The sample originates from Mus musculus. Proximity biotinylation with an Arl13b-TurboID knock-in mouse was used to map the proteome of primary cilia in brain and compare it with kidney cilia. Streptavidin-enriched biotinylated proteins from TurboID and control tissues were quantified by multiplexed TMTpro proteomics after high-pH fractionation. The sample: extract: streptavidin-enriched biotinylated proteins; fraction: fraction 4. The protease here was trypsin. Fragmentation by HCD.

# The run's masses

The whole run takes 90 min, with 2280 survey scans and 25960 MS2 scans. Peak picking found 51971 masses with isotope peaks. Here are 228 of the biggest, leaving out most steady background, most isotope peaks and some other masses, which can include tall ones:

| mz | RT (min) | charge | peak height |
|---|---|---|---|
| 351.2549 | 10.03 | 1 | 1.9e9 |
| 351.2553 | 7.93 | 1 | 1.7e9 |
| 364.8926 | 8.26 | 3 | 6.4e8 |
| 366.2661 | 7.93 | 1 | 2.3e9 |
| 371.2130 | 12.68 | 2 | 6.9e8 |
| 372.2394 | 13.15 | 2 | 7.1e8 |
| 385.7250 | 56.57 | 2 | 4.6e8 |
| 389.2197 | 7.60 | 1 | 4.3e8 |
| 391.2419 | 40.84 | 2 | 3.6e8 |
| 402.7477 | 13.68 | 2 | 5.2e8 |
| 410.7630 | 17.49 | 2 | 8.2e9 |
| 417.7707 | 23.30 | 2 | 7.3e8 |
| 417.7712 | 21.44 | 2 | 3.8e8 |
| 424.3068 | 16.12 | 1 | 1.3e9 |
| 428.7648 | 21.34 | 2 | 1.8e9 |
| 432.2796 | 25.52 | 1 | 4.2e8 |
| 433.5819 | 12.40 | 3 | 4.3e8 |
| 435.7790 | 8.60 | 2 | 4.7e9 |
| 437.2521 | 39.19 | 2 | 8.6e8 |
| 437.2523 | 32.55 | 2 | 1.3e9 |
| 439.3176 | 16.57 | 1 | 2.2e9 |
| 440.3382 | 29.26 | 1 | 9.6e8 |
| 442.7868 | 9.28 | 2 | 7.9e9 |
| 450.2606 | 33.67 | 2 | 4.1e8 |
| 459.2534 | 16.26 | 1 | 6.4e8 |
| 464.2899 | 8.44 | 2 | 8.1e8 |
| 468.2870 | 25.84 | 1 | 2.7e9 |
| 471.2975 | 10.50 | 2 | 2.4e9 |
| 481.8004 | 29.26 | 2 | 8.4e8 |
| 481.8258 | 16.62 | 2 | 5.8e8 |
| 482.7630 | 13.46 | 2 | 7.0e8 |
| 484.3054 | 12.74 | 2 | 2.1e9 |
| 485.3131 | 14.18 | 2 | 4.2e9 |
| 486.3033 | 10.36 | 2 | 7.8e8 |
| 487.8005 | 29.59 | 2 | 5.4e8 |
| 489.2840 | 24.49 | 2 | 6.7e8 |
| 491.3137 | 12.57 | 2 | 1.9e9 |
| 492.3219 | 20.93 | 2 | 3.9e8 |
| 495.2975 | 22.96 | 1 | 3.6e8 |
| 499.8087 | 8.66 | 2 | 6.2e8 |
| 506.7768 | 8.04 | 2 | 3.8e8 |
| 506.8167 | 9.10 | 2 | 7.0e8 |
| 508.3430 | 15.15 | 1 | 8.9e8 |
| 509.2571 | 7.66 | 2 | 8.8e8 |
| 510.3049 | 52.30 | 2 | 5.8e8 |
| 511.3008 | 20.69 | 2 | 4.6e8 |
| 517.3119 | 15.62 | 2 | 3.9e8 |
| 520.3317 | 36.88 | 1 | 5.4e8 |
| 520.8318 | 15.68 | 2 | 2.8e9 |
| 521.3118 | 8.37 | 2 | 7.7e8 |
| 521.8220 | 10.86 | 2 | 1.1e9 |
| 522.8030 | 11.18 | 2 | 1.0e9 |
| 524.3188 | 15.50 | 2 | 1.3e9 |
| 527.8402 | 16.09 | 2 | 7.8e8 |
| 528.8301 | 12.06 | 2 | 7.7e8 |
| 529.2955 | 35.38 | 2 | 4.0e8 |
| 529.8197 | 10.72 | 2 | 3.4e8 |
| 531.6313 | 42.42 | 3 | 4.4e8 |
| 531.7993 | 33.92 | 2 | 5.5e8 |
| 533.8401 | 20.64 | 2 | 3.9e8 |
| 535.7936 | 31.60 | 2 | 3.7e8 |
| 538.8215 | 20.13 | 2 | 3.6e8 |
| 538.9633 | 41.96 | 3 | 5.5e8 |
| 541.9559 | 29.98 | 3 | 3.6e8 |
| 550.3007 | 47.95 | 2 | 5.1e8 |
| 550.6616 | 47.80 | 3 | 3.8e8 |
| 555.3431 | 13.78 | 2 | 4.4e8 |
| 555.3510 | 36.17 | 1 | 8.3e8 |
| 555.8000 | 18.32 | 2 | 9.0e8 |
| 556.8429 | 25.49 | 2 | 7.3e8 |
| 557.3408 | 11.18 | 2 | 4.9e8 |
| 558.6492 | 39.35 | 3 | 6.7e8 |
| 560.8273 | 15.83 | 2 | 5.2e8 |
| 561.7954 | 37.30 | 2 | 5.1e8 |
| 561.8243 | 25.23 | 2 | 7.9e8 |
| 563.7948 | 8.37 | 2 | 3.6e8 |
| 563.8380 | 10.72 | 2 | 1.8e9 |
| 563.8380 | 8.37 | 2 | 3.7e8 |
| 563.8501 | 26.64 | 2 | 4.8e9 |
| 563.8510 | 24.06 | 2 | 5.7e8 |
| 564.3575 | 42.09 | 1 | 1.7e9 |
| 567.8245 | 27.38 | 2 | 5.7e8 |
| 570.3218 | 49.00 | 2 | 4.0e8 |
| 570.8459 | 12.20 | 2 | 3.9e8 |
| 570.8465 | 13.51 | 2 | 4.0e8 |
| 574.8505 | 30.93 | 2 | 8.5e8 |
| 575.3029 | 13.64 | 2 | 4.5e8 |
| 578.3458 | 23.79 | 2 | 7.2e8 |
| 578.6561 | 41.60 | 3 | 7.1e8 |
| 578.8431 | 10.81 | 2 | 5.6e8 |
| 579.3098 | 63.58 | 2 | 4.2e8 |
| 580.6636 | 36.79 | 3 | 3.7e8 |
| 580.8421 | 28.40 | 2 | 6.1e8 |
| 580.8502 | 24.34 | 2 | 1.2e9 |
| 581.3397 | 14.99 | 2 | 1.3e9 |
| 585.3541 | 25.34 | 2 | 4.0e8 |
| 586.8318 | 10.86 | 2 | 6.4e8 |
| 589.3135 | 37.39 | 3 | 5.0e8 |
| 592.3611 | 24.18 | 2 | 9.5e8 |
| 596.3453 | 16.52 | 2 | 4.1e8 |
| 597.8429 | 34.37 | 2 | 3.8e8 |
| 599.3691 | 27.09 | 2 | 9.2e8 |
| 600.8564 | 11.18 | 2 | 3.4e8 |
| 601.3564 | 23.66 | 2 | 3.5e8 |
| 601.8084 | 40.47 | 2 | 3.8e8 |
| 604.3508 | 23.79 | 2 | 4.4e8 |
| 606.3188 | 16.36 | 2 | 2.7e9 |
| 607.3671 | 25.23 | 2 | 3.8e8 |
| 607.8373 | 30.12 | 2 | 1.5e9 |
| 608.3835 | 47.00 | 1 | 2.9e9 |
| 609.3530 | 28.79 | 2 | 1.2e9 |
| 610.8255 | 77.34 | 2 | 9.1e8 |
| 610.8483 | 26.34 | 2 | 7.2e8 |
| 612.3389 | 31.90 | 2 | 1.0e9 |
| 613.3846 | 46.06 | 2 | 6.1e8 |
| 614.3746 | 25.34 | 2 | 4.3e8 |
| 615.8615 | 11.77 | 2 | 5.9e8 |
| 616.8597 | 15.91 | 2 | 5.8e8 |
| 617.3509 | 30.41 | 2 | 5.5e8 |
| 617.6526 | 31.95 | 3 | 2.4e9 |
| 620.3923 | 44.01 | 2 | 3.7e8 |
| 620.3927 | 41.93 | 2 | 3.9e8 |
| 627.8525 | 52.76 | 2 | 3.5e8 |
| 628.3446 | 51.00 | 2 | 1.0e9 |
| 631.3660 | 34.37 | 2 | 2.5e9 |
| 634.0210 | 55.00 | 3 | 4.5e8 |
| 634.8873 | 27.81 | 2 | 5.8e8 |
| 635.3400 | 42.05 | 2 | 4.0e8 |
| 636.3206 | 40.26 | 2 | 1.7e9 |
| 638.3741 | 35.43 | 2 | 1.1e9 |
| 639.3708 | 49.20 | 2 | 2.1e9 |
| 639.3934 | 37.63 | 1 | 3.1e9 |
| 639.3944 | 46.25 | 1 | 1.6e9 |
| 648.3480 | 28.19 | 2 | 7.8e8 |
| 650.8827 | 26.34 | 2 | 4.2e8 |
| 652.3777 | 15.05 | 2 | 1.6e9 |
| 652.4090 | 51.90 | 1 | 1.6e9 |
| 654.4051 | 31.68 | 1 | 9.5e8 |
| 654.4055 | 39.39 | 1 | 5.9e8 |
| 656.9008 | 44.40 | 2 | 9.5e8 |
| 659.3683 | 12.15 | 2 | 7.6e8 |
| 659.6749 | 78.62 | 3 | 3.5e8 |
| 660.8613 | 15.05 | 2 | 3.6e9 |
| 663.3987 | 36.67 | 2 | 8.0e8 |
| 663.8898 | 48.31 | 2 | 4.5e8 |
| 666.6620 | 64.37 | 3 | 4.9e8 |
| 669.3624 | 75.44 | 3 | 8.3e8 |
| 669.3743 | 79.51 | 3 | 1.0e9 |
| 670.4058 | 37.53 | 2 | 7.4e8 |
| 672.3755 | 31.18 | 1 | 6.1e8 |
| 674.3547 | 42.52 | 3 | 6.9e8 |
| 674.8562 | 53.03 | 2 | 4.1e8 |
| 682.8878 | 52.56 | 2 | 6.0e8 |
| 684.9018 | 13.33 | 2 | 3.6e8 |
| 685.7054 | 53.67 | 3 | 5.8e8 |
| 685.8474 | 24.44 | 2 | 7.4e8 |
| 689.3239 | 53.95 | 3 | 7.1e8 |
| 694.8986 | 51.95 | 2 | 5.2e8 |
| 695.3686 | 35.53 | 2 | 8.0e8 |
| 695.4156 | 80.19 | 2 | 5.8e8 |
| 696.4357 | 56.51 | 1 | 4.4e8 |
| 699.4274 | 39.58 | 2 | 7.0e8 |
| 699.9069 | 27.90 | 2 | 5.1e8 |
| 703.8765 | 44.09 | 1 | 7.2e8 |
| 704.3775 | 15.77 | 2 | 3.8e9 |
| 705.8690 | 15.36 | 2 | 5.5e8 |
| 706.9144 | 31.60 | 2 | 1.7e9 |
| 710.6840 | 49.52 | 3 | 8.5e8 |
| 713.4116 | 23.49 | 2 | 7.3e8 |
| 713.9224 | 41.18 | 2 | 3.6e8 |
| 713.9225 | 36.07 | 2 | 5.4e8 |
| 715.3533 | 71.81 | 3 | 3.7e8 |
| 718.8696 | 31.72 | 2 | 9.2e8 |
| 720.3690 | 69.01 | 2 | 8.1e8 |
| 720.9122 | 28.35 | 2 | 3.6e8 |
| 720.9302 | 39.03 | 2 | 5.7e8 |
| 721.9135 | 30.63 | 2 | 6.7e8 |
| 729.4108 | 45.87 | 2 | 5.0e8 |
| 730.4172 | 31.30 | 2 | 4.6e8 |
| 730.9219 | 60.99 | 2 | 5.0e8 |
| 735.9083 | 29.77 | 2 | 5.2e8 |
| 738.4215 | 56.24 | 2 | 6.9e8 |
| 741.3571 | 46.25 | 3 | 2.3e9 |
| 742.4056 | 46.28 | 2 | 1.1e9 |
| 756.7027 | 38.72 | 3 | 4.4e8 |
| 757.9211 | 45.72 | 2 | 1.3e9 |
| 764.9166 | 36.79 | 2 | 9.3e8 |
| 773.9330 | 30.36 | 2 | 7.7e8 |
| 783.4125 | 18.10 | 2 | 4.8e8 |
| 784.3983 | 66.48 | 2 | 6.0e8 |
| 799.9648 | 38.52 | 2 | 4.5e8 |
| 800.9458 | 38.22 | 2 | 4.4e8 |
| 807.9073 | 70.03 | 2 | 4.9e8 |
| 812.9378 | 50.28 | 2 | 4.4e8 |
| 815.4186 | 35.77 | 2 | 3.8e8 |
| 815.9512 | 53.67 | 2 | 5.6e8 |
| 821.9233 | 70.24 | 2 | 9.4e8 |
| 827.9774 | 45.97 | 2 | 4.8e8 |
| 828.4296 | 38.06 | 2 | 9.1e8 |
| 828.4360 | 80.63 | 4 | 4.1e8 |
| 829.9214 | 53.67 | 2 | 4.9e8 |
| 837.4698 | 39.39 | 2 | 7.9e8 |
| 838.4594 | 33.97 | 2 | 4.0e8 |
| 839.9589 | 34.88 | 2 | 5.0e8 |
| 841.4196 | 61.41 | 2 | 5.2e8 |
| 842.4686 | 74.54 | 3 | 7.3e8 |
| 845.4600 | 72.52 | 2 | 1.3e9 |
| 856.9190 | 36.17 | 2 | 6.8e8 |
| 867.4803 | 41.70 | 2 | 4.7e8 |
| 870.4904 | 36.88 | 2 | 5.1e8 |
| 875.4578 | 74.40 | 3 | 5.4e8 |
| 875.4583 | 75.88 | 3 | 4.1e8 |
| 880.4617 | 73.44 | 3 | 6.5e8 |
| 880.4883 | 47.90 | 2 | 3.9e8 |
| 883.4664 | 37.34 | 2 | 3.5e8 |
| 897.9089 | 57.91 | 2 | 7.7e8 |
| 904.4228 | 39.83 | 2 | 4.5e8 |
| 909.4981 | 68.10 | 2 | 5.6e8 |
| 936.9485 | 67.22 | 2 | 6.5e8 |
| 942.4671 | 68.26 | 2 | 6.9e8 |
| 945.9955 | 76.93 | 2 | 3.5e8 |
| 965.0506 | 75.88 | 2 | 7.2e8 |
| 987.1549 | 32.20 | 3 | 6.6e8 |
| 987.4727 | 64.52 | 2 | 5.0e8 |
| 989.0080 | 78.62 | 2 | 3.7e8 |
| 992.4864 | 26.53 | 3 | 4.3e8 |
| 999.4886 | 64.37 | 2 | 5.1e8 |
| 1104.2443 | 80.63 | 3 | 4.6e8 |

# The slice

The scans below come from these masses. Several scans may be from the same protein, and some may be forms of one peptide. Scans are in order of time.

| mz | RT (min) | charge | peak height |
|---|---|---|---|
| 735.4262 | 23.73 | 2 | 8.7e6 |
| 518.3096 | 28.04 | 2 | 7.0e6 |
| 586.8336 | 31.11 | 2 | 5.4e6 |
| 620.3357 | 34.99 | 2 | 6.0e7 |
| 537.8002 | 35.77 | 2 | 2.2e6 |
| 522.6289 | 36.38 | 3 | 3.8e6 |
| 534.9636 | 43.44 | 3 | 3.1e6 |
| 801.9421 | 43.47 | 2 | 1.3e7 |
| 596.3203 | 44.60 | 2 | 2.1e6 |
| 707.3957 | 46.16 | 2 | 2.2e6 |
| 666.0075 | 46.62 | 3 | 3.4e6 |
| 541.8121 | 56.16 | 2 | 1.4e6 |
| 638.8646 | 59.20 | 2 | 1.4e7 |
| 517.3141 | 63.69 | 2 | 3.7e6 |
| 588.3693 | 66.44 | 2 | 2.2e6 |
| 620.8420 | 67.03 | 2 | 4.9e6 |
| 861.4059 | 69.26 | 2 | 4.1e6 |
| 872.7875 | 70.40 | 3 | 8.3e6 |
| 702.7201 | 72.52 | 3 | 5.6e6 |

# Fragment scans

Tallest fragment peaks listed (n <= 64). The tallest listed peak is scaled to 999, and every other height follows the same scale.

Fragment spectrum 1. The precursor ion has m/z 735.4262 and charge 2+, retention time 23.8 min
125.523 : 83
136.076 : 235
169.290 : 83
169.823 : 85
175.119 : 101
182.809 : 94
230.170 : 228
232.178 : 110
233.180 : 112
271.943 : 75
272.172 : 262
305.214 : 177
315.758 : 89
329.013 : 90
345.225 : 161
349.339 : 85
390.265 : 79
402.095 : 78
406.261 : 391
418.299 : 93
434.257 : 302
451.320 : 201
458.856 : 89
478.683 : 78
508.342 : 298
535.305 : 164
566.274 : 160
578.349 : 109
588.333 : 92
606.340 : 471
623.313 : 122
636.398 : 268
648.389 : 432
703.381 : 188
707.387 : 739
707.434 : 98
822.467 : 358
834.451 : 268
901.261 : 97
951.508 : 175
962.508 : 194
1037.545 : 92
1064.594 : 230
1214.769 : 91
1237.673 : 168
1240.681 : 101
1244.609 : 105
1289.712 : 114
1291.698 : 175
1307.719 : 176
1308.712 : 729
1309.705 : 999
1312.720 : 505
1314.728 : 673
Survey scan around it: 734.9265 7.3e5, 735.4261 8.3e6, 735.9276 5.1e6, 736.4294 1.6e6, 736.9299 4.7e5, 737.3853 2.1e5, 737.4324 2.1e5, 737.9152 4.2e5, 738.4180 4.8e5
Best candidate: (+304.21)-TLEGEQGK(+304.21)
Match probability: 0.99
Competing matches: none in contention
From: Fatty acid synthase (Fasn, P19096)
Peak assignments: [(305.214, "cleaved tag"), (406.261, "b1"), (451.320, "y1"), (508.342, "y2"), (636.398, "y3"), (648.389, "b3"), (822.467, "y5"), (834.451, "b5"), (951.508, "y6"), (962.508, "b6"), (1064.594, "y7")]

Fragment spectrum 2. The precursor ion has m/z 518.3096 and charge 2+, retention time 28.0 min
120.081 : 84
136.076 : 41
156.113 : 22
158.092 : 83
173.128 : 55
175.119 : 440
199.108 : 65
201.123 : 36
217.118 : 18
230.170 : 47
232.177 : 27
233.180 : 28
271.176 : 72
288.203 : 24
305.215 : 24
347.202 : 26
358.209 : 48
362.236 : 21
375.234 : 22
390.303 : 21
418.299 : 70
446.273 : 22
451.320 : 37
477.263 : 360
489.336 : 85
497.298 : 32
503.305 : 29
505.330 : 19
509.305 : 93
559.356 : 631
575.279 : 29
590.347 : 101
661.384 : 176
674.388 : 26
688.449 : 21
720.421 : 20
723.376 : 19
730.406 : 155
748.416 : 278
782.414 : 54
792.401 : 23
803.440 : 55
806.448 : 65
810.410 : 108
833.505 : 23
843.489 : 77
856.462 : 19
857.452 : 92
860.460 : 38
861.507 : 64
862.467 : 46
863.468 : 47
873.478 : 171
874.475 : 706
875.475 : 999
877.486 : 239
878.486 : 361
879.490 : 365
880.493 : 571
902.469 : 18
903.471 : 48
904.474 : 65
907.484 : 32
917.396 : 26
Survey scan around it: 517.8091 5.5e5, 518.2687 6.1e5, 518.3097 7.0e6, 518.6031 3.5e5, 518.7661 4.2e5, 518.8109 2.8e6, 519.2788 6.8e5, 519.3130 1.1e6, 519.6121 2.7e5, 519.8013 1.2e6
Best candidate: (+304.21)-GDLASIR
Match probability: 0.99
Competing matches: none in contention
From: Fatty acid synthase (Fasn, P19096)
Peak assignments: [(158.092, "y1-NH3"), (175.119, "y1"), (271.176, "y2-NH3"), (288.203, "y2"), (305.215, "cleaved tag"), (358.209, "y3-NH3"), (362.236, "b1"), (375.234, "y3"), (446.273, "y4"), (477.263, "b2"), (509.305, "precursor-H2O^2"), (559.356, "y5"), (590.347, "b3"), (661.384, "b4"), (674.388, "y6"), (720.421, "a5"), (730.406, "b5-H2O"), (748.416, "b5"), (833.505, "a6"), (843.489, "b6-H2O"), (861.507, "b6")]

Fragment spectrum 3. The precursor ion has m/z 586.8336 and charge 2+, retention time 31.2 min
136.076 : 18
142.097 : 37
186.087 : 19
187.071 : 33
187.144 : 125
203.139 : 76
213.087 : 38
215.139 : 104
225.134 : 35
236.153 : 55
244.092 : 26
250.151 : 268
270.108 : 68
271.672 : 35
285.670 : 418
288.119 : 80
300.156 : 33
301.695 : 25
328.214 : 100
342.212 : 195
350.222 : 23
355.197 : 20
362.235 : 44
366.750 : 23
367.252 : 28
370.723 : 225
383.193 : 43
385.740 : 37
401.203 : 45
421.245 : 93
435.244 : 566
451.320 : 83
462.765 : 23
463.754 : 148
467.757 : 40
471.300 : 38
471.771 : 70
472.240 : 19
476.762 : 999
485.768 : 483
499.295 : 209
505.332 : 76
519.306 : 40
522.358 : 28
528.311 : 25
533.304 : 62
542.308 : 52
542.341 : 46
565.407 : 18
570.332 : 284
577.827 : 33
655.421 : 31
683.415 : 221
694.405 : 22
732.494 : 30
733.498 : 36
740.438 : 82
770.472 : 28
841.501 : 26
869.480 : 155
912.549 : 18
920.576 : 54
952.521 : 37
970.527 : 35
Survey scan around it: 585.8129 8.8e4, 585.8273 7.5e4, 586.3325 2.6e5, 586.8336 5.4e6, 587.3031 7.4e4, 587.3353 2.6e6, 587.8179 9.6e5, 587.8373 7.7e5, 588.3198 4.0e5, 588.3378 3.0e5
Best candidate: (+304.21)-GHALGETLA
Match probability: 0.99
Competing matches: none in contention
From: Fatty acid synthase (Fasn, P19096)
Peak assignments: [(187.071, "internal-GE"), (187.144, "internal-TL-CO"), (203.139, "y2"), (215.139, "internal-TL"), (270.108, "internal-GET-H2O"), (288.119, "internal-GET"), (300.156, "internal-LGE"), (342.212, "b4^2"), (362.235, "b1"), (370.723, "b5^2"), (401.203, "internal-LGET"), (435.244, "b6^2"), (471.300, "a2"), (472.240, "y5-H2O"), (476.762, "b7-H2O^2"), (485.768, "b7^2"), (499.295, "b2"), (533.304, "b8-H2O^2"), (542.308, "b8^2"), (542.341, "a3"), (570.332, "b3"), (577.827, "precursor-H2O^2"), (655.421, "a4"), (683.415, "b4"), (740.438, "b5"), (869.480, "b6"), (952.521, "b7-H2O"), (970.527, "b7")]

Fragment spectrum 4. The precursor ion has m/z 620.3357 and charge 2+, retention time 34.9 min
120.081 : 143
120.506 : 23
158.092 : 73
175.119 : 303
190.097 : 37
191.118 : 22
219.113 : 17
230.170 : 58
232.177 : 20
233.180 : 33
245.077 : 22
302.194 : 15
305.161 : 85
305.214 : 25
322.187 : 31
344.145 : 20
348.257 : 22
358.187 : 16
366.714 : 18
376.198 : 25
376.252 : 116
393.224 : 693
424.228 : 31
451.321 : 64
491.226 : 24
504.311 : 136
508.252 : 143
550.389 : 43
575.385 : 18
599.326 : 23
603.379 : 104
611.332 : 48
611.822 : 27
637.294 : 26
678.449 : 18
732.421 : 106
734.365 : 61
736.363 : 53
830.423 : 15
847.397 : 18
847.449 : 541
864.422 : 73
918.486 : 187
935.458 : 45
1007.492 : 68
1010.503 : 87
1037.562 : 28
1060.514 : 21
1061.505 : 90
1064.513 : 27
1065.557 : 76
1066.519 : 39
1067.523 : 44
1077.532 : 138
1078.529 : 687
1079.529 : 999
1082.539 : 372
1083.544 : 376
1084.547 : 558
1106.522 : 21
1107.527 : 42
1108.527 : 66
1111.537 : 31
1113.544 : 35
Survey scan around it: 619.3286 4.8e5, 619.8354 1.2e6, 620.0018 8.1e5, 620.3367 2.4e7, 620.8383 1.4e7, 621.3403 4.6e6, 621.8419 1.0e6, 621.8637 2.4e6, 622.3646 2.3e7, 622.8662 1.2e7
Best candidate: (+304.21)-AQVEDAFR
Match probability: 0.99
Competing matches: none in contention
From: Fatty acid synthase (Fasn, P19096)
Peak assignments: [(120.081, "immonium F"), (158.092, "y1-NH3"), (175.119, "y1"), (191.118, "internal-AF-CO"), (219.113, "internal-AF"), (245.077, "internal-ED"), (305.161, "y2-NH3"), (305.214, "cleaved tag"), (322.187, "y2"), (344.145, "internal-VED"), (348.257, "a1"), (376.198, "y3-NH3"), (376.252, "b1"), (393.224, "y3"), (491.226, "y4-NH3"), (504.311, "b2"), (508.252, "y4"), (575.385, "a3"), (603.379, "b3"), (611.332, "precursor-H2O^2"), (611.822, "precursor-NH3^2"), (637.294, "y5"), (732.421, "b4"), (736.363, "y6"), (830.423, "b5-NH3"), (847.397, "y7-NH3"), (847.449, "b5"), (864.422, "y7"), (918.486, "b6"), (1037.562, "a7"), (1065.557, "b7")]

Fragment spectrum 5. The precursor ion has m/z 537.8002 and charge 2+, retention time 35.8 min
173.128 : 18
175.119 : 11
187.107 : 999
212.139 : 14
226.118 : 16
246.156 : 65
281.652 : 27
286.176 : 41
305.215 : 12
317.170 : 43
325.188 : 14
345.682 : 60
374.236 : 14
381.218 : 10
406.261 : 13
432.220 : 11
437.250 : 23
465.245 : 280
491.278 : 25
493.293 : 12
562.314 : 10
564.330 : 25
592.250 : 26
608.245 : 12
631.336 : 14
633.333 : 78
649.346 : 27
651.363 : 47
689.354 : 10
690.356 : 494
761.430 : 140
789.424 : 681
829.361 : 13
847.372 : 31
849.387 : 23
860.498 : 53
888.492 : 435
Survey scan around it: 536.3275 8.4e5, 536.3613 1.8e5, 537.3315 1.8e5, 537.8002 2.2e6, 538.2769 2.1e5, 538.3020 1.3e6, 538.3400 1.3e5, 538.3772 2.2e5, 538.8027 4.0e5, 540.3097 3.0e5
Best candidate: (+304.21)-C(+57.02)PAGVVPA
Match probability: 0.98
Competing matches: none in contention
From: Fatty acid synthase (Fasn, P19096)
Peak assignments: [(187.107, "y2"), (226.118, "internal-PAG"), (286.176, "y3"), (305.215, "cleaved tag"), (325.188, "internal-PAGV"), (437.250, "a1"), (465.245, "b1"), (633.333, "b3"), (690.356, "b4"), (761.430, "a5"), (789.424, "b5"), (860.498, "a6"), (888.492, "b6")]

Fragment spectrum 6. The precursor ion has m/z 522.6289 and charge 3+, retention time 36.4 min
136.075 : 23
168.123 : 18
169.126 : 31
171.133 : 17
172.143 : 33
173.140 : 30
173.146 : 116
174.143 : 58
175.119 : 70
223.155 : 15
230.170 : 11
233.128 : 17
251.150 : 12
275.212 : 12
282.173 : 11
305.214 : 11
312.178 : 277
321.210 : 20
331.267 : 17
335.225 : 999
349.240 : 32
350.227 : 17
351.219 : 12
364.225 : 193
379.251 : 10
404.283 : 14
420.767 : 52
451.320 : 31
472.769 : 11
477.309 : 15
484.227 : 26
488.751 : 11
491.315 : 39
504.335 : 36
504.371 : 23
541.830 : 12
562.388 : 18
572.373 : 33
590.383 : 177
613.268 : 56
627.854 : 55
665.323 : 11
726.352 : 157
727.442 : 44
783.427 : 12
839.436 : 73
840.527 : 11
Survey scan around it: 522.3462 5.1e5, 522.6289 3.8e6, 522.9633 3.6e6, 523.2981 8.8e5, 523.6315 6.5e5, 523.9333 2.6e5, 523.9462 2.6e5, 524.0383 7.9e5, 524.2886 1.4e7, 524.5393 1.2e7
Best candidate: (+304.21)-VSVHIIEGDHR
Match probability: 0.99
Competing matches: none in contention
From: Fatty acid synthase (Fasn, P19096)
Peak assignments: [(175.119, "y1"), (223.155, "internal-HI-CO"), (251.150, "internal-HI"), (305.214, "cleaved tag"), (312.178, "y2"), (364.225, "b4^2"), (404.283, "b1"), (420.767, "b5^2"), (477.309, "b6^2"), (484.227, "y4"), (488.751, "y8^2"), (491.315, "b2"), (541.830, "b7^2"), (562.388, "a3"), (572.373, "b3-H2O"), (590.383, "b3"), (613.268, "y5"), (627.854, "b9^2"), (726.352, "y6"), (727.442, "b4"), (839.436, "y7"), (840.527, "b5")]

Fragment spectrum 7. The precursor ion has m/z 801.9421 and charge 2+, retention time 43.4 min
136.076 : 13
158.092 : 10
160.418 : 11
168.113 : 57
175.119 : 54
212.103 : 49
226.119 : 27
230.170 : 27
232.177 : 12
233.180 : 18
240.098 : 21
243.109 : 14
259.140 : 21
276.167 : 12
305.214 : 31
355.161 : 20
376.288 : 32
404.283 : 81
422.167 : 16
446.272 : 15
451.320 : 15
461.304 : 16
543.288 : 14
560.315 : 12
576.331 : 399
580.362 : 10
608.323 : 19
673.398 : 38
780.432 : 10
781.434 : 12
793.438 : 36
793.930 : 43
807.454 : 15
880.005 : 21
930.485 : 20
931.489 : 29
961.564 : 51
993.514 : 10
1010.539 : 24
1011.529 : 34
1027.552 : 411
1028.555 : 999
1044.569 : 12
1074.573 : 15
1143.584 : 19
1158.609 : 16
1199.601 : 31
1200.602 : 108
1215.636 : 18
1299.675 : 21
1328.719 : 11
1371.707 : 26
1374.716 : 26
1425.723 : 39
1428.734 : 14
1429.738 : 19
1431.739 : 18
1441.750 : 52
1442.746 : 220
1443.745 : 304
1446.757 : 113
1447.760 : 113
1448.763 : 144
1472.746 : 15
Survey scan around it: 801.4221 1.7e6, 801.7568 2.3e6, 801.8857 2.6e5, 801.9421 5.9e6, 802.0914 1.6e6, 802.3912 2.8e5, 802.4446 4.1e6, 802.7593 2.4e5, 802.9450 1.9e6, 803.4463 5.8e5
Best candidate: (+304.21)-VGDPQELNGITR
Match probability: 0.99
Competing matches: none in contention
From: Fatty acid synthase (Fasn, P19096)
Peak assignments: [(158.092, "y1-NH3"), (175.119, "y1"), (259.140, "y2-NH3"), (276.167, "y2"), (305.214, "cleaved tag"), (355.161, "internal-PQE"), (376.288, "a1"), (404.283, "b1"), (446.272, "y4"), (461.304, "b2"), (543.288, "y5-NH3"), (560.315, "y5"), (576.331, "b3"), (673.398, "y6"), (930.485, "b6"), (1027.552, "y9"), (1199.601, "y11")]

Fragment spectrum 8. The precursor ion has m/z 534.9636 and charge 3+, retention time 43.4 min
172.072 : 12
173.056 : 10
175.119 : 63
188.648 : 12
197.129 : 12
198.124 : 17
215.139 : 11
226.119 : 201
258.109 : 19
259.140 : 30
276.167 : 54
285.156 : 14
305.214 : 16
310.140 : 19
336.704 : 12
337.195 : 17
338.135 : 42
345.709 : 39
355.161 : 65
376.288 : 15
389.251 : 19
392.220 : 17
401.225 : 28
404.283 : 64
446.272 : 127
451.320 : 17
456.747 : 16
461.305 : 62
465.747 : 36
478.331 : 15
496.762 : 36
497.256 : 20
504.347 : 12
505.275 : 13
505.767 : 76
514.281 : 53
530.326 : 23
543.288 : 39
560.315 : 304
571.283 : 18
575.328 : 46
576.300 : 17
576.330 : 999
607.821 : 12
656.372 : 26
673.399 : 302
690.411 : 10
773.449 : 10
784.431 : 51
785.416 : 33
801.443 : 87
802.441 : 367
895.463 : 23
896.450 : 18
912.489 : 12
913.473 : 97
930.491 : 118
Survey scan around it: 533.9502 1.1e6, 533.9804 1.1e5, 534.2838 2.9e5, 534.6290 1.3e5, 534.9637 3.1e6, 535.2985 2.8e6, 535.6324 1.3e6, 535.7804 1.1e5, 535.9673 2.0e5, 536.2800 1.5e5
The same neutral mass as scan 7, at another charge and at about the same time. The peaks in common include scan 7's b2, b3, b6, y1, y2, y4, y5 and y6.
Best candidate: (+304.21)-VGDPQELNGITR
Match probability: 0.99
Competing matches: none in contention
From: Fatty acid synthase (Fasn, P19096)
Peak assignments: [(172.072, "internal-NG"), (173.056, "internal-GD"), (175.119, "y1"), (197.129, "internal-IT-H2O"), (198.124, "internal-PQ-CO"), (215.139, "internal-IT"), (226.119, "internal-PQ"), (258.109, "internal-QE"), (259.140, "y2-NH3"), (276.167, "y2"), (285.156, "internal-LNG"), (305.214, "cleaved tag"), (355.161, "internal-PQE"), (376.288, "a1"), (389.251, "y3"), (404.283, "b1"), (446.272, "y4"), (456.747, "y8-H2O^2"), (461.305, "b2"), (505.275, "y9-H2O^2"), (505.767, "y9-NH3^2"), (514.281, "y9^2"), (543.288, "y5-NH3"), (560.315, "y5"), (576.330, "b3"), (656.372, "y6-NH3"), (673.399, "y6"), (773.449, "a5"), (785.416, "y7-NH3"), (801.443, "b5"), (802.441, "y7"), (930.491, "b6")]

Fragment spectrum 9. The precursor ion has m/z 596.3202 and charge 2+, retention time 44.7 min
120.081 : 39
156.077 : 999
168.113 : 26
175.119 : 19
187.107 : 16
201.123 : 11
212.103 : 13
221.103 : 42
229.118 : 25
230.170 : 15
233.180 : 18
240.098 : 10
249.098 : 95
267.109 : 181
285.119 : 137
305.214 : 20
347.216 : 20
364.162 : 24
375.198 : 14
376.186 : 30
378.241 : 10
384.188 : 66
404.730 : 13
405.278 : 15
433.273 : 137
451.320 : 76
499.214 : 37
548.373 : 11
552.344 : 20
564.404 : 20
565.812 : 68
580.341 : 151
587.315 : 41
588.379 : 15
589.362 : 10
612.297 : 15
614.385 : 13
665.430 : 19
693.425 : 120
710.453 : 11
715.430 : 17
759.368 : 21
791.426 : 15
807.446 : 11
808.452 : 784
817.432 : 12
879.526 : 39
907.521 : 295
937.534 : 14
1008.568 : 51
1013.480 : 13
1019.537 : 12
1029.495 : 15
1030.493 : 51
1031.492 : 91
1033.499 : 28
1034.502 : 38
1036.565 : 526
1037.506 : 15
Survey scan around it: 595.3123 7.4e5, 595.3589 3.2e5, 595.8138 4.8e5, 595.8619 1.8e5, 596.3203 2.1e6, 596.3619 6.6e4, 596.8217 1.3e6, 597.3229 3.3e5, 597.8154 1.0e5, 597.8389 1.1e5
Best candidate: (+304.21)-QFLDVEH
Match probability: 0.99
Competing matches: none in contention
From: Fatty acid synthase (Fasn, P19096)
Peak assignments: [(120.081, "immonium F"), (156.077, "y1"), (201.123, "internal-LD-CO"), (229.118, "internal-LD"), (267.109, "y2-H2O"), (285.119, "y2"), (305.214, "cleaved tag"), (376.186, "internal-FLD"), (384.188, "y3"), (405.278, "a1"), (433.273, "b1"), (499.214, "y4"), (552.344, "a2"), (580.341, "b2"), (587.315, "precursor-H2O^2"), (612.297, "y5"), (665.430, "a3"), (693.425, "b3"), (759.368, "y6"), (791.426, "b4-NH3"), (808.452, "b4"), (879.526, "a5"), (907.521, "b5"), (1008.568, "a6"), (1019.537, "b6-NH3"), (1036.565, "b6")]

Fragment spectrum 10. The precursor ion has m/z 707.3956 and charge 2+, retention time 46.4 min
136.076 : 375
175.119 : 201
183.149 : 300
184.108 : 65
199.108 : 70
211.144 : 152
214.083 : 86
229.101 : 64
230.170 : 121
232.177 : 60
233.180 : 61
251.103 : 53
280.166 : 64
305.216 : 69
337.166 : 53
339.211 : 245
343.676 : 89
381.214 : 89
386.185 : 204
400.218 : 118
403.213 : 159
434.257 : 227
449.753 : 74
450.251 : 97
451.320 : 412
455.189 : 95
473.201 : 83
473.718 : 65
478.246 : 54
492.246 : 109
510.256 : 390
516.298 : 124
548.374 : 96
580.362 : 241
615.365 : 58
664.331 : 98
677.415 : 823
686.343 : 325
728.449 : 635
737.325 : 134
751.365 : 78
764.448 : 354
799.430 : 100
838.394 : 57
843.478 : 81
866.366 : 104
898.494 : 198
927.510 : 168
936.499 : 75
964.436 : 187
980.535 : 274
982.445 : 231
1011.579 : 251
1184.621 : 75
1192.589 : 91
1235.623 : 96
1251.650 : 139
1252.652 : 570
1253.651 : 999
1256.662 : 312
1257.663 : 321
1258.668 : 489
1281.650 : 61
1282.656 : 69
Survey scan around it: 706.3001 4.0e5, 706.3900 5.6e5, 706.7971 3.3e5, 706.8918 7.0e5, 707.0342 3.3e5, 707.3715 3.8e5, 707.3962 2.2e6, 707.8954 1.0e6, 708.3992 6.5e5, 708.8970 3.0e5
Best candidate: (+304.21)-EHDLVLPMR
Match probability: 0.99
Competing matches: none in contention
From: Fatty acid synthase (Fasn, P19096)
Peak assignments: [(175.119, "y1"), (305.216, "cleaved tag"), (386.185, "y3-NH3"), (400.218, "b4^2"), (403.213, "y3"), (434.257, "b1"), (449.753, "b5^2"), (516.298, "y4"), (615.365, "y5"), (686.343, "b3"), (728.449, "y6"), (799.430, "b4"), (843.478, "y7"), (898.494, "b5"), (980.535, "y8"), (1011.579, "b6")]

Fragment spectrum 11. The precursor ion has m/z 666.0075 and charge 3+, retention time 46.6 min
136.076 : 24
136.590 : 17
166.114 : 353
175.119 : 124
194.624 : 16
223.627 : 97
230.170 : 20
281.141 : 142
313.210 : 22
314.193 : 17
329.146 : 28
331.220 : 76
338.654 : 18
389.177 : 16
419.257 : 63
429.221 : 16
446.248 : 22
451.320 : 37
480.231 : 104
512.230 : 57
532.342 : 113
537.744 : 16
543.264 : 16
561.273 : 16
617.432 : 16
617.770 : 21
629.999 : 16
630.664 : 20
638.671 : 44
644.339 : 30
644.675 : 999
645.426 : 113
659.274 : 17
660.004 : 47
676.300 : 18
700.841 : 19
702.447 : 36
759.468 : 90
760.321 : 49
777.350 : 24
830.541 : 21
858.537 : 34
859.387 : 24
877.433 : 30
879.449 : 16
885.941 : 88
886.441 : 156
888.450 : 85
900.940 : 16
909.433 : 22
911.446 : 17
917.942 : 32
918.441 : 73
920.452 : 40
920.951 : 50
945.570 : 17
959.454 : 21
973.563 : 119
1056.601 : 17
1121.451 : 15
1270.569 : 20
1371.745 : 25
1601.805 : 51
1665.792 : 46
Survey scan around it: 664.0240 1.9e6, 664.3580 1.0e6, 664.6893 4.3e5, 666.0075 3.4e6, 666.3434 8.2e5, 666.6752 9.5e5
Best candidate: (+304.21)-NLIGGVDM(+15.99)VTDDDRR
Match probability: 0.99
Competing matches: none in contention
From: Fatty acid synthase (Fasn, P19096)
Peak assignments: [(166.114, "y2^2"), (175.119, "y1"), (223.627, "y3^2"), (281.141, "y4^2"), (313.210, "y2-H2O"), (314.193, "y2-NH3"), (329.146, "internal-GGVD"), (331.220, "y2"), (338.654, "y5^2"), (389.177, "y6^2"), (419.257, "b1"), (429.221, "y3-NH3"), (446.248, "y3"), (480.231, "y8-CH4SO^2"), (512.230, "y8^2"), (532.342, "b2"), (543.264, "y4-H2O"), (561.273, "y4"), (617.432, "a3"), (644.675, "precursor-CH4SO^3"), (645.426, "b3"), (659.274, "y5-NH3"), (660.004, "precursor-H2O^3"), (676.300, "y5"), (702.447, "b4"), (759.468, "b5"), (760.321, "y6-NH3"), (777.350, "y6"), (830.541, "a6"), (858.537, "b6"), (859.387, "y7-NH3"), (911.446, "b14^2"), (945.570, "a7"), (959.454, "y8-CH4SO"), (973.563, "b7"), (1056.601, "b8-CH4SO"), (1121.451, "y9-NH3"), (1371.745, "b11-CH4SO"), (1601.805, "b13-CH4SO"), (1665.792, "b13")]

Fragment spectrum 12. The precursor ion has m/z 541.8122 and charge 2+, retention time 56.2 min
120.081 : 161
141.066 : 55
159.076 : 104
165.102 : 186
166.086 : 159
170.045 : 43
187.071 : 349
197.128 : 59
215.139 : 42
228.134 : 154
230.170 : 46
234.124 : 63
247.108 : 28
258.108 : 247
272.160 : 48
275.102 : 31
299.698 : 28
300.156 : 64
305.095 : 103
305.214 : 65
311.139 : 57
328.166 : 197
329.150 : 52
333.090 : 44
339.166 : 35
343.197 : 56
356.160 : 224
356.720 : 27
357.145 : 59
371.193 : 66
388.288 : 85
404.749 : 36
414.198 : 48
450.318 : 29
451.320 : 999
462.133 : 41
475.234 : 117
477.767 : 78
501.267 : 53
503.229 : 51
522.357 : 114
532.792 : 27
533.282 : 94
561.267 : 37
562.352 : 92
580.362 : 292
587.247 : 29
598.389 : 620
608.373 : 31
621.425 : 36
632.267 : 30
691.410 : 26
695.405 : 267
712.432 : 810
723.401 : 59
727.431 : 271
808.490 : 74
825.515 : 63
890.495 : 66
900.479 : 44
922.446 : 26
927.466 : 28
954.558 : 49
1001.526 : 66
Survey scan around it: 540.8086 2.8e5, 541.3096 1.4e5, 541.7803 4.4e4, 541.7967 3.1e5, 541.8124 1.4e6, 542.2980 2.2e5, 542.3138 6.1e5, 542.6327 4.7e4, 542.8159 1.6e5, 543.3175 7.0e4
Best candidate: QEGVFAK(+304.21)
Match probability: 0.95
Competing matches: none in contention
From: Fatty acid synthase (Fasn, P19096)
Peak assignments: [(120.081, "immonium F"), (258.108, "b2"), (305.214, "cleaved tag"), (404.749, "y5-NH3^2"), (414.198, "b4"), (451.320, "y1"), (522.357, "y2"), (561.267, "b5"), (808.490, "y5-NH3"), (825.515, "y5"), (954.558, "y6")]

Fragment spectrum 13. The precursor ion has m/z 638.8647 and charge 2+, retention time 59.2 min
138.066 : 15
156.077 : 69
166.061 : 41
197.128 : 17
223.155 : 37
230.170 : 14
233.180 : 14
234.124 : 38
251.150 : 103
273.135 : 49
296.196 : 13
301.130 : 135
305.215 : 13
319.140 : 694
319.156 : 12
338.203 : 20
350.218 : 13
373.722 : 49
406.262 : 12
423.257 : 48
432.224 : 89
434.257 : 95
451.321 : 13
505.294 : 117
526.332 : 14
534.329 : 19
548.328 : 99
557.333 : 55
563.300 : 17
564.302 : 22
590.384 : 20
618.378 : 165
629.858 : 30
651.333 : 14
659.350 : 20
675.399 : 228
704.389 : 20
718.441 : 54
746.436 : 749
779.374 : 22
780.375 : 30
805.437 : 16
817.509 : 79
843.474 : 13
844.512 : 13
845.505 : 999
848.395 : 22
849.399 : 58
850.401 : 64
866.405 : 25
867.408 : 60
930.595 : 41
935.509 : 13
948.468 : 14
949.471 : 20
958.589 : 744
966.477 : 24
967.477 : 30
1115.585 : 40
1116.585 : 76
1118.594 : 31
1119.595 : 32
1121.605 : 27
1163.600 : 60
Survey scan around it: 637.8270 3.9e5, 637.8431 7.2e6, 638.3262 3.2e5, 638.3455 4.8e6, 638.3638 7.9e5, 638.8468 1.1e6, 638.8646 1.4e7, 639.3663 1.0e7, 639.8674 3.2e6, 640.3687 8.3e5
Best candidate: (+304.21)-EAIGAVIHY
Match probability: 0.99
Competing matches: none in contention
From: Neurochondrin (Ncdn, Q9Z0E0)
Peak assignments: [(223.155, "internal-IH-CO"), (251.150, "internal-IH"), (301.130, "y2-H2O"), (305.215, "cleaved tag"), (319.140, "y2"), (350.218, "internal-VIH"), (406.262, "a1"), (432.224, "y3"), (434.257, "b1"), (505.294, "b2"), (548.328, "b8^2"), (590.384, "a3"), (618.378, "b3"), (629.858, "precursor-H2O^2"), (659.350, "y6"), (675.399, "b4"), (718.441, "a5"), (746.436, "b5"), (817.509, "a6"), (843.474, "y8"), (845.505, "b6"), (930.595, "a7"), (958.589, "b7")]

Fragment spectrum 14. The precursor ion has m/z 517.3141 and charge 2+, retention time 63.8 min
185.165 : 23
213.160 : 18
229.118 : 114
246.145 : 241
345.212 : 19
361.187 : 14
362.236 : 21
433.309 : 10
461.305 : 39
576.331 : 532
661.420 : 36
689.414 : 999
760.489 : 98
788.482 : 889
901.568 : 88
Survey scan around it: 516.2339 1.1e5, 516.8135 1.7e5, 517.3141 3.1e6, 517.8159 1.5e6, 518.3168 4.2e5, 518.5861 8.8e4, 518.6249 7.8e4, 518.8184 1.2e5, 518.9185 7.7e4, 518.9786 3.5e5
Best candidate: (+304.21)-GVDLVLN
Match probability: 0.99
Competing matches: none in contention
From: Fatty acid synthase (Fasn, P19096)
Peak assignments: [(185.165, "internal-LV-CO"), (213.160, "internal-LV"), (229.118, "y2-NH3"), (246.145, "y2"), (345.212, "y3"), (362.236, "b1"), (433.309, "a2"), (461.305, "b2"), (576.331, "b3"), (661.420, "a4"), (689.414, "b4"), (760.489, "a5"), (788.482, "b5"), (901.568, "b6")]

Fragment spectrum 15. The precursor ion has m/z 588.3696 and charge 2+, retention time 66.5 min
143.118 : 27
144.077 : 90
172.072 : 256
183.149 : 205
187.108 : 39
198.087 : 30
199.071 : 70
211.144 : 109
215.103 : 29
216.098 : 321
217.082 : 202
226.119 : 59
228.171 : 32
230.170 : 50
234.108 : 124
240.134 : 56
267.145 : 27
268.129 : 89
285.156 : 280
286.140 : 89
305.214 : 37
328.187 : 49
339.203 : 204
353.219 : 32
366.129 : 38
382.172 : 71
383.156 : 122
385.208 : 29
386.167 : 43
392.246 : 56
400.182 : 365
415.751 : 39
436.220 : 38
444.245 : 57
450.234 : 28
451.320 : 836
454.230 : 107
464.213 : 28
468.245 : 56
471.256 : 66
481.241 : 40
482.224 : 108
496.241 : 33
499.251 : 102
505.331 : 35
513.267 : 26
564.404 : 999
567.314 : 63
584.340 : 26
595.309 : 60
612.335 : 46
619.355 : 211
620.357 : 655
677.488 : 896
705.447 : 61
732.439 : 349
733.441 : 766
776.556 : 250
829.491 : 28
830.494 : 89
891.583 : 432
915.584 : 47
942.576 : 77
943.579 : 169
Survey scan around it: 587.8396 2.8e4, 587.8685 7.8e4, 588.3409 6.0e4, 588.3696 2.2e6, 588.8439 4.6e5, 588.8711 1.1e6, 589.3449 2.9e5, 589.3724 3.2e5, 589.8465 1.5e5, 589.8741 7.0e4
Best candidate: NGLDVLLK(+304.21)
Match probability: 0.99
Competing matches: none in contention
From: Mitochondrial 2-oxoglutarate/malate carrier protein (Slc25a11, Q9CR62)
Peak assignments: [(144.077, "a2"), (172.072, "b2"), (187.108, "internal-DV-CO"), (215.103, "internal-DV"), (267.145, "b3-H2O"), (268.129, "b3-NH3"), (285.156, "b3"), (286.140, "internal-GLD"), (305.214, "cleaved tag"), (328.187, "internal-LDV"), (382.172, "b4-H2O"), (383.156, "b4-NH3"), (385.208, "internal-GLDV"), (400.182, "b4"), (451.320, "y1"), (471.256, "a5"), (481.241, "b5-H2O"), (482.224, "b5-NH3"), (499.251, "b5"), (564.404, "y2"), (584.340, "a6"), (595.309, "b6-NH3"), (612.335, "b6"), (677.488, "y3"), (776.556, "y4"), (891.583, "y5")]

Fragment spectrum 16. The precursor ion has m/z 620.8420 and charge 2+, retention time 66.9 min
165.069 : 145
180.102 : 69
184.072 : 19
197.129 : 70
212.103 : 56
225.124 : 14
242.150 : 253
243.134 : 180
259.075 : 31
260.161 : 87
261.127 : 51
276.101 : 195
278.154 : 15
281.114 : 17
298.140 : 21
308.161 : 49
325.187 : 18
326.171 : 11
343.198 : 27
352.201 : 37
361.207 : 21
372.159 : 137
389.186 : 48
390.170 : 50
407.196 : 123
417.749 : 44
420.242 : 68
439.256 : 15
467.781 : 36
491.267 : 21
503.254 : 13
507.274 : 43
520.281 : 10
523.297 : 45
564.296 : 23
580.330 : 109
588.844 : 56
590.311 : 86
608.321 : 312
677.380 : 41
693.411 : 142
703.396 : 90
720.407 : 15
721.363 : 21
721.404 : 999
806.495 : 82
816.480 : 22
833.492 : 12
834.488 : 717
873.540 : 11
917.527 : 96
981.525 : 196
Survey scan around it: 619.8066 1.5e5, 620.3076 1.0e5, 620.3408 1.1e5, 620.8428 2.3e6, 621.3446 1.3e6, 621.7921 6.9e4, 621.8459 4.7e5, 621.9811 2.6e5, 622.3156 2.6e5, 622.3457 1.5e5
Best candidate: (+304.21)-DSTLIM(+15.99)QL
Match probability: 0.99
Competing matches: none in contention
From: 14-3-3 protein zeta/delta (Ywhaz, P63101) (or a close relative)
Peak assignments: [(242.150, "y2-H2O"), (243.134, "y2-NH3"), (260.161, "y2"), (261.127, "internal-IM(+15.99)"), (276.101, "internal-M(+15.99)Q"), (343.198, "y3-CH4SO"), (389.186, "y3-H2O"), (390.170, "y3-NH3"), (407.196, "y3"), (420.242, "b1"), (503.254, "y4-NH3"), (507.274, "b2"), (520.281, "y4"), (580.330, "a3"), (588.844, "precursor-CH4SO^2"), (590.311, "b3-H2O"), (608.321, "b3"), (693.411, "a4"), (703.396, "b4-H2O"), (721.404, "b4"), (806.495, "a5"), (816.480, "b5-H2O"), (834.488, "b5"), (917.527, "b6-CH4SO"), (981.525, "b6")]

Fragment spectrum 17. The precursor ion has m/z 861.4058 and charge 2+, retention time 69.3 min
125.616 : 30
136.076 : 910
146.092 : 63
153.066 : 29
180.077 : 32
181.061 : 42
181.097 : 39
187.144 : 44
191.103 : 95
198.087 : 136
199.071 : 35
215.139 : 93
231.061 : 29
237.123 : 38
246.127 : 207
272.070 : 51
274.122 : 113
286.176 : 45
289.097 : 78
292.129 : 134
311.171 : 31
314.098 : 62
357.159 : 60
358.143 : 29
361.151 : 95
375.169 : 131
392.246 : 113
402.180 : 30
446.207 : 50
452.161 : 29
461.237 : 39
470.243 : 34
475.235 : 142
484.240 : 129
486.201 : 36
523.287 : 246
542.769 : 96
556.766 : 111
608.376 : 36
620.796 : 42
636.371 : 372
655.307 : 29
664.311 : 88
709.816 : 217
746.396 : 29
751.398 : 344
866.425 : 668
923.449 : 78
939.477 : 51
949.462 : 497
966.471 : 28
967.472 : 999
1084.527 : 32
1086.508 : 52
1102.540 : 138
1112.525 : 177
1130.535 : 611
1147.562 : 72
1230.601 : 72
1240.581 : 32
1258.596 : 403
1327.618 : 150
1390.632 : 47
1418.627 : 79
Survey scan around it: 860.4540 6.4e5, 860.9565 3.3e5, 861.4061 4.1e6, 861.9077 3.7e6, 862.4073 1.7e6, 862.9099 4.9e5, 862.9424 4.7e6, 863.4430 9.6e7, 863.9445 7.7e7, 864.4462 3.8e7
Best candidate: (+304.21)-SMIDDTYQC(+57.02)LTA
Match probability: 0.99
Competing matches: none in contention
From: Neurochondrin (Ncdn, Q9Z0E0)
Peak assignments: [(136.076, "immonium Y"), (187.144, "internal-LT-CO"), (191.103, "y2"), (215.139, "internal-LT"), (231.061, "internal-DD"), (246.127, "internal-C(+57.02)L-CO"), (274.122, "internal-C(+57.02)L"), (286.176, "y3-H2O"), (289.097, "internal-QC(+57.02)"), (292.129, "internal-YQ"), (357.159, "internal-C(+57.02)LT-H2O"), (375.169, "internal-C(+57.02)LT"), (392.246, "b1"), (402.180, "internal-QC(+57.02)L"), (446.207, "y4-H2O"), (452.161, "internal-YQC(+57.02)"), (523.287, "b2"), (608.376, "a3"), (636.371, "b3"), (751.398, "b4"), (866.425, "b5"), (939.477, "a6"), (949.462, "b6-H2O"), (967.472, "b6"), (1102.540, "a7"), (1112.525, "b7-H2O"), (1130.535, "b7"), (1230.601, "a8"), (1240.581, "b8-H2O"), (1258.596, "b8"), (1390.632, "a9"), (1418.627, "b9")]

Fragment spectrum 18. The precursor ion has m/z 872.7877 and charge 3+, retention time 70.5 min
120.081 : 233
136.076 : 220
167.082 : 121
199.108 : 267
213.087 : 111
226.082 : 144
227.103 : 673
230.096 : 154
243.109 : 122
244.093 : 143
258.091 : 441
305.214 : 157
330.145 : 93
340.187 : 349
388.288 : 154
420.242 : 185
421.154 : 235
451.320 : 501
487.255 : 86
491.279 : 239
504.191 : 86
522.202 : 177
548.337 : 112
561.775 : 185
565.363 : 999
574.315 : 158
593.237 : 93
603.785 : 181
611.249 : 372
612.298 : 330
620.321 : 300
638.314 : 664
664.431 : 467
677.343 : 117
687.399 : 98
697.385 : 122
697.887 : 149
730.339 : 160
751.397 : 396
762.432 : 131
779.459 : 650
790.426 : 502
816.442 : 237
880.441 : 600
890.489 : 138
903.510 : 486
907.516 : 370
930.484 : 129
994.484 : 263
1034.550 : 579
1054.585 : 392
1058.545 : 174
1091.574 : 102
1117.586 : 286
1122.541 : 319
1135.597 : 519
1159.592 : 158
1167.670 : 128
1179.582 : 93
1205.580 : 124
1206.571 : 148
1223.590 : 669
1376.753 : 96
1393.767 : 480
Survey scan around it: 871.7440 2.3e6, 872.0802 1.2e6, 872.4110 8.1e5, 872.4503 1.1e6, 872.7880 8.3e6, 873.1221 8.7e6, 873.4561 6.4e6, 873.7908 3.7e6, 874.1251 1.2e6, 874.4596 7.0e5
Best candidate: (+304.21)-DAM(+15.99)LENQTPELFQDVNK(+304.21)
Match probability: 0.99
Competing matches: none in contention
From: Fatty acid synthase (Fasn, P19096)
Peak assignments: [(120.081, "immonium F"), (199.108, "internal-TP"), (226.082, "internal-EN-H2O"), (227.103, "internal-PE"), (243.109, "internal-NQ"), (244.093, "internal-EN"), (305.214, "cleaved tag"), (340.187, "internal-PEL"), (420.242, "b1"), (451.320, "y1"), (487.255, "internal-PELF"), (491.279, "b2"), (548.337, "y2-NH3"), (565.363, "y2"), (574.315, "b3-CH4SO"), (638.314, "b3"), (664.431, "y3"), (687.399, "b4-CH4SO"), (697.385, "y9^2"), (697.887, "y9^2 13C"), (730.339, "internal-PELFQD"), (751.397, "b4"), (762.432, "y4-NH3"), (779.459, "y4"), (816.442, "b5-CH4SO"), (880.441, "b5"), (890.489, "y5-NH3"), (907.516, "y5"), (930.484, "b6-CH4SO"), (994.484, "b6"), (1054.585, "y6"), (1058.545, "b7-CH4SO"), (1122.541, "b7"), (1159.592, "b8-CH4SO"), (1167.670, "y7"), (1205.580, "b8-H2O"), (1206.571, "b8-NH3"), (1223.590, "b8"), (1393.767, "y9")]

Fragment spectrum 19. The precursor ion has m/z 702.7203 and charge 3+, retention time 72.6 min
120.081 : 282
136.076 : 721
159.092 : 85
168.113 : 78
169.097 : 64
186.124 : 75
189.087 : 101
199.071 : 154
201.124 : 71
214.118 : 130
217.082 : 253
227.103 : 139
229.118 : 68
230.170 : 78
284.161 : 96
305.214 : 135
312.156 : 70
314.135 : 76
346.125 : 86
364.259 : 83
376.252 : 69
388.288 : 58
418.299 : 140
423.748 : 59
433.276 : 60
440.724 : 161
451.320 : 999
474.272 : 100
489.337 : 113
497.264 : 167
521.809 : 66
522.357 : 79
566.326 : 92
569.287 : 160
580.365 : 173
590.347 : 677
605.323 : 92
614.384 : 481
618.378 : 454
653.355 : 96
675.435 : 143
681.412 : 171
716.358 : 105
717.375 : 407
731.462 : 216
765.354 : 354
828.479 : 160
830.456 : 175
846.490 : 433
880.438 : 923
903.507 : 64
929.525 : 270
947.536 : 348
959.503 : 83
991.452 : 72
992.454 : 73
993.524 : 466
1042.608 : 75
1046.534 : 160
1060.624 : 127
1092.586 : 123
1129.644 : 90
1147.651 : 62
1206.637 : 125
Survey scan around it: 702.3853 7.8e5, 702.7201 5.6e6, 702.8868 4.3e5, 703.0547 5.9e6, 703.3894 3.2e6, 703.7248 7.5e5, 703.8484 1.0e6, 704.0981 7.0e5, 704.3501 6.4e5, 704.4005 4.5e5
Best candidate: (+304.21)-IAELDTLSEESYK(+304.21)
Match probability: 0.99
Competing matches: none in contention
From: 14-3-3 protein zeta/delta (Ywhaz, P63101) (or a close relative)
Peak assignments: [(136.076, "immonium Y"), (189.087, "internal-DT-CO"), (199.071, "internal-DT-H2O"), (201.124, "internal-LS"), (217.082, "internal-DT"), (229.118, "internal-LD"), (305.214, "cleaved tag"), (346.125, "internal-SEE"), (418.299, "b1"), (451.320, "y1"), (489.337, "b2"), (614.384, "y2"), (618.378, "b3"), (731.462, "b4"), (828.479, "b5-H2O"), (830.456, "y4"), (846.490, "b5"), (929.525, "b6-H2O"), (947.536, "b6"), (959.503, "y5"), (1042.608, "b7-H2O"), (1046.534, "y6"), (1060.624, "b7"), (1129.644, "b8-H2O"), (1147.651, "b8")]

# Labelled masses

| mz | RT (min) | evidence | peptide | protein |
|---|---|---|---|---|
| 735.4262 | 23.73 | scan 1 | (+304.21)-TLEGEQGK(+304.21) | Fasn |
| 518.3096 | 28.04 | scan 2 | (+304.21)-GDLASIR | Fasn |
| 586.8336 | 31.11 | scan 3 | (+304.21)-GHALGETLA | Fasn |
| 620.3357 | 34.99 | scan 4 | (+304.21)-AQVEDAFR | Fasn |
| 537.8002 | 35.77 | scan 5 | (+304.21)-C(+57.02)PAGVVPA | Fasn |
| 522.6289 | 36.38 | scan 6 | (+304.21)-VSVHIIEGDHR | Fasn |
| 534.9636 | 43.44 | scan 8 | (+304.21)-VGDPQELNGITR | Fasn |
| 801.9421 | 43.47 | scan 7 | (+304.21)-VGDPQELNGITR | Fasn |
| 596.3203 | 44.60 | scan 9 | (+304.21)-QFLDVEH | Fasn |
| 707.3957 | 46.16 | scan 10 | (+304.21)-EHDLVLPMR | Fasn |
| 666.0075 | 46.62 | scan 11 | (+304.21)-NLIGGVDM(+15.99)VTDDDRR | Fasn |
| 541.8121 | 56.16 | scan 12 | QEGVFAK(+304.21) | Fasn |
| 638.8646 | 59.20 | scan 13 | (+304.21)-EAIGAVIHY | Ncdn |
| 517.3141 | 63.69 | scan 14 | (+304.21)-GVDLVLN | Fasn |
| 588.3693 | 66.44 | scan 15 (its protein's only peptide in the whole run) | NGLDVLLK(+304.21) | Slc25a11 (rests on one peptide) |
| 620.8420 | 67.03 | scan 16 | (+304.21)-DSTLIM(+15.99)QL | Ywhaz (or a close relative) |
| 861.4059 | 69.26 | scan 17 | (+304.21)-SMIDDTYQC(+57.02)LTA | Ncdn |
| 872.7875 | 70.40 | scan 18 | (+304.21)-DAM(+15.99)LENQTPELFQDVNK(+304.21) | Fasn |
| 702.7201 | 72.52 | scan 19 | (+304.21)-IAELDTLSEESYK(+304.21) | Ywhaz (or a close relative) |

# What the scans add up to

- Scans 1, 2, 3, 4, 5, 6, 7, 8, 9, 10, 11, 12, 14 and 18: 13 peptides of Fatty acid synthase (Fasn, P19096). These scans cover residues 25-39, 299-310, 634-641, 667-673, 1013-1020, 1345-1353, 1532-1538, 1733-1739, 1827-1834, 1970-1986, 2163-2171, 2367-2373 and 2465-2475 of its 2504 residues.
- Scans 13 and 17: 2 peptides of Neurochondrin (Ncdn, Q9Z0E0). These scans cover residues 150-161 and 370-378 of its 729 residues.
- Scans 16 and 19: 2 peptides of 14-3-3 protein zeta/delta (Ywhaz, P63101). These scans cover residues 200-220 of its 245 residues. Each could also come from a close relative.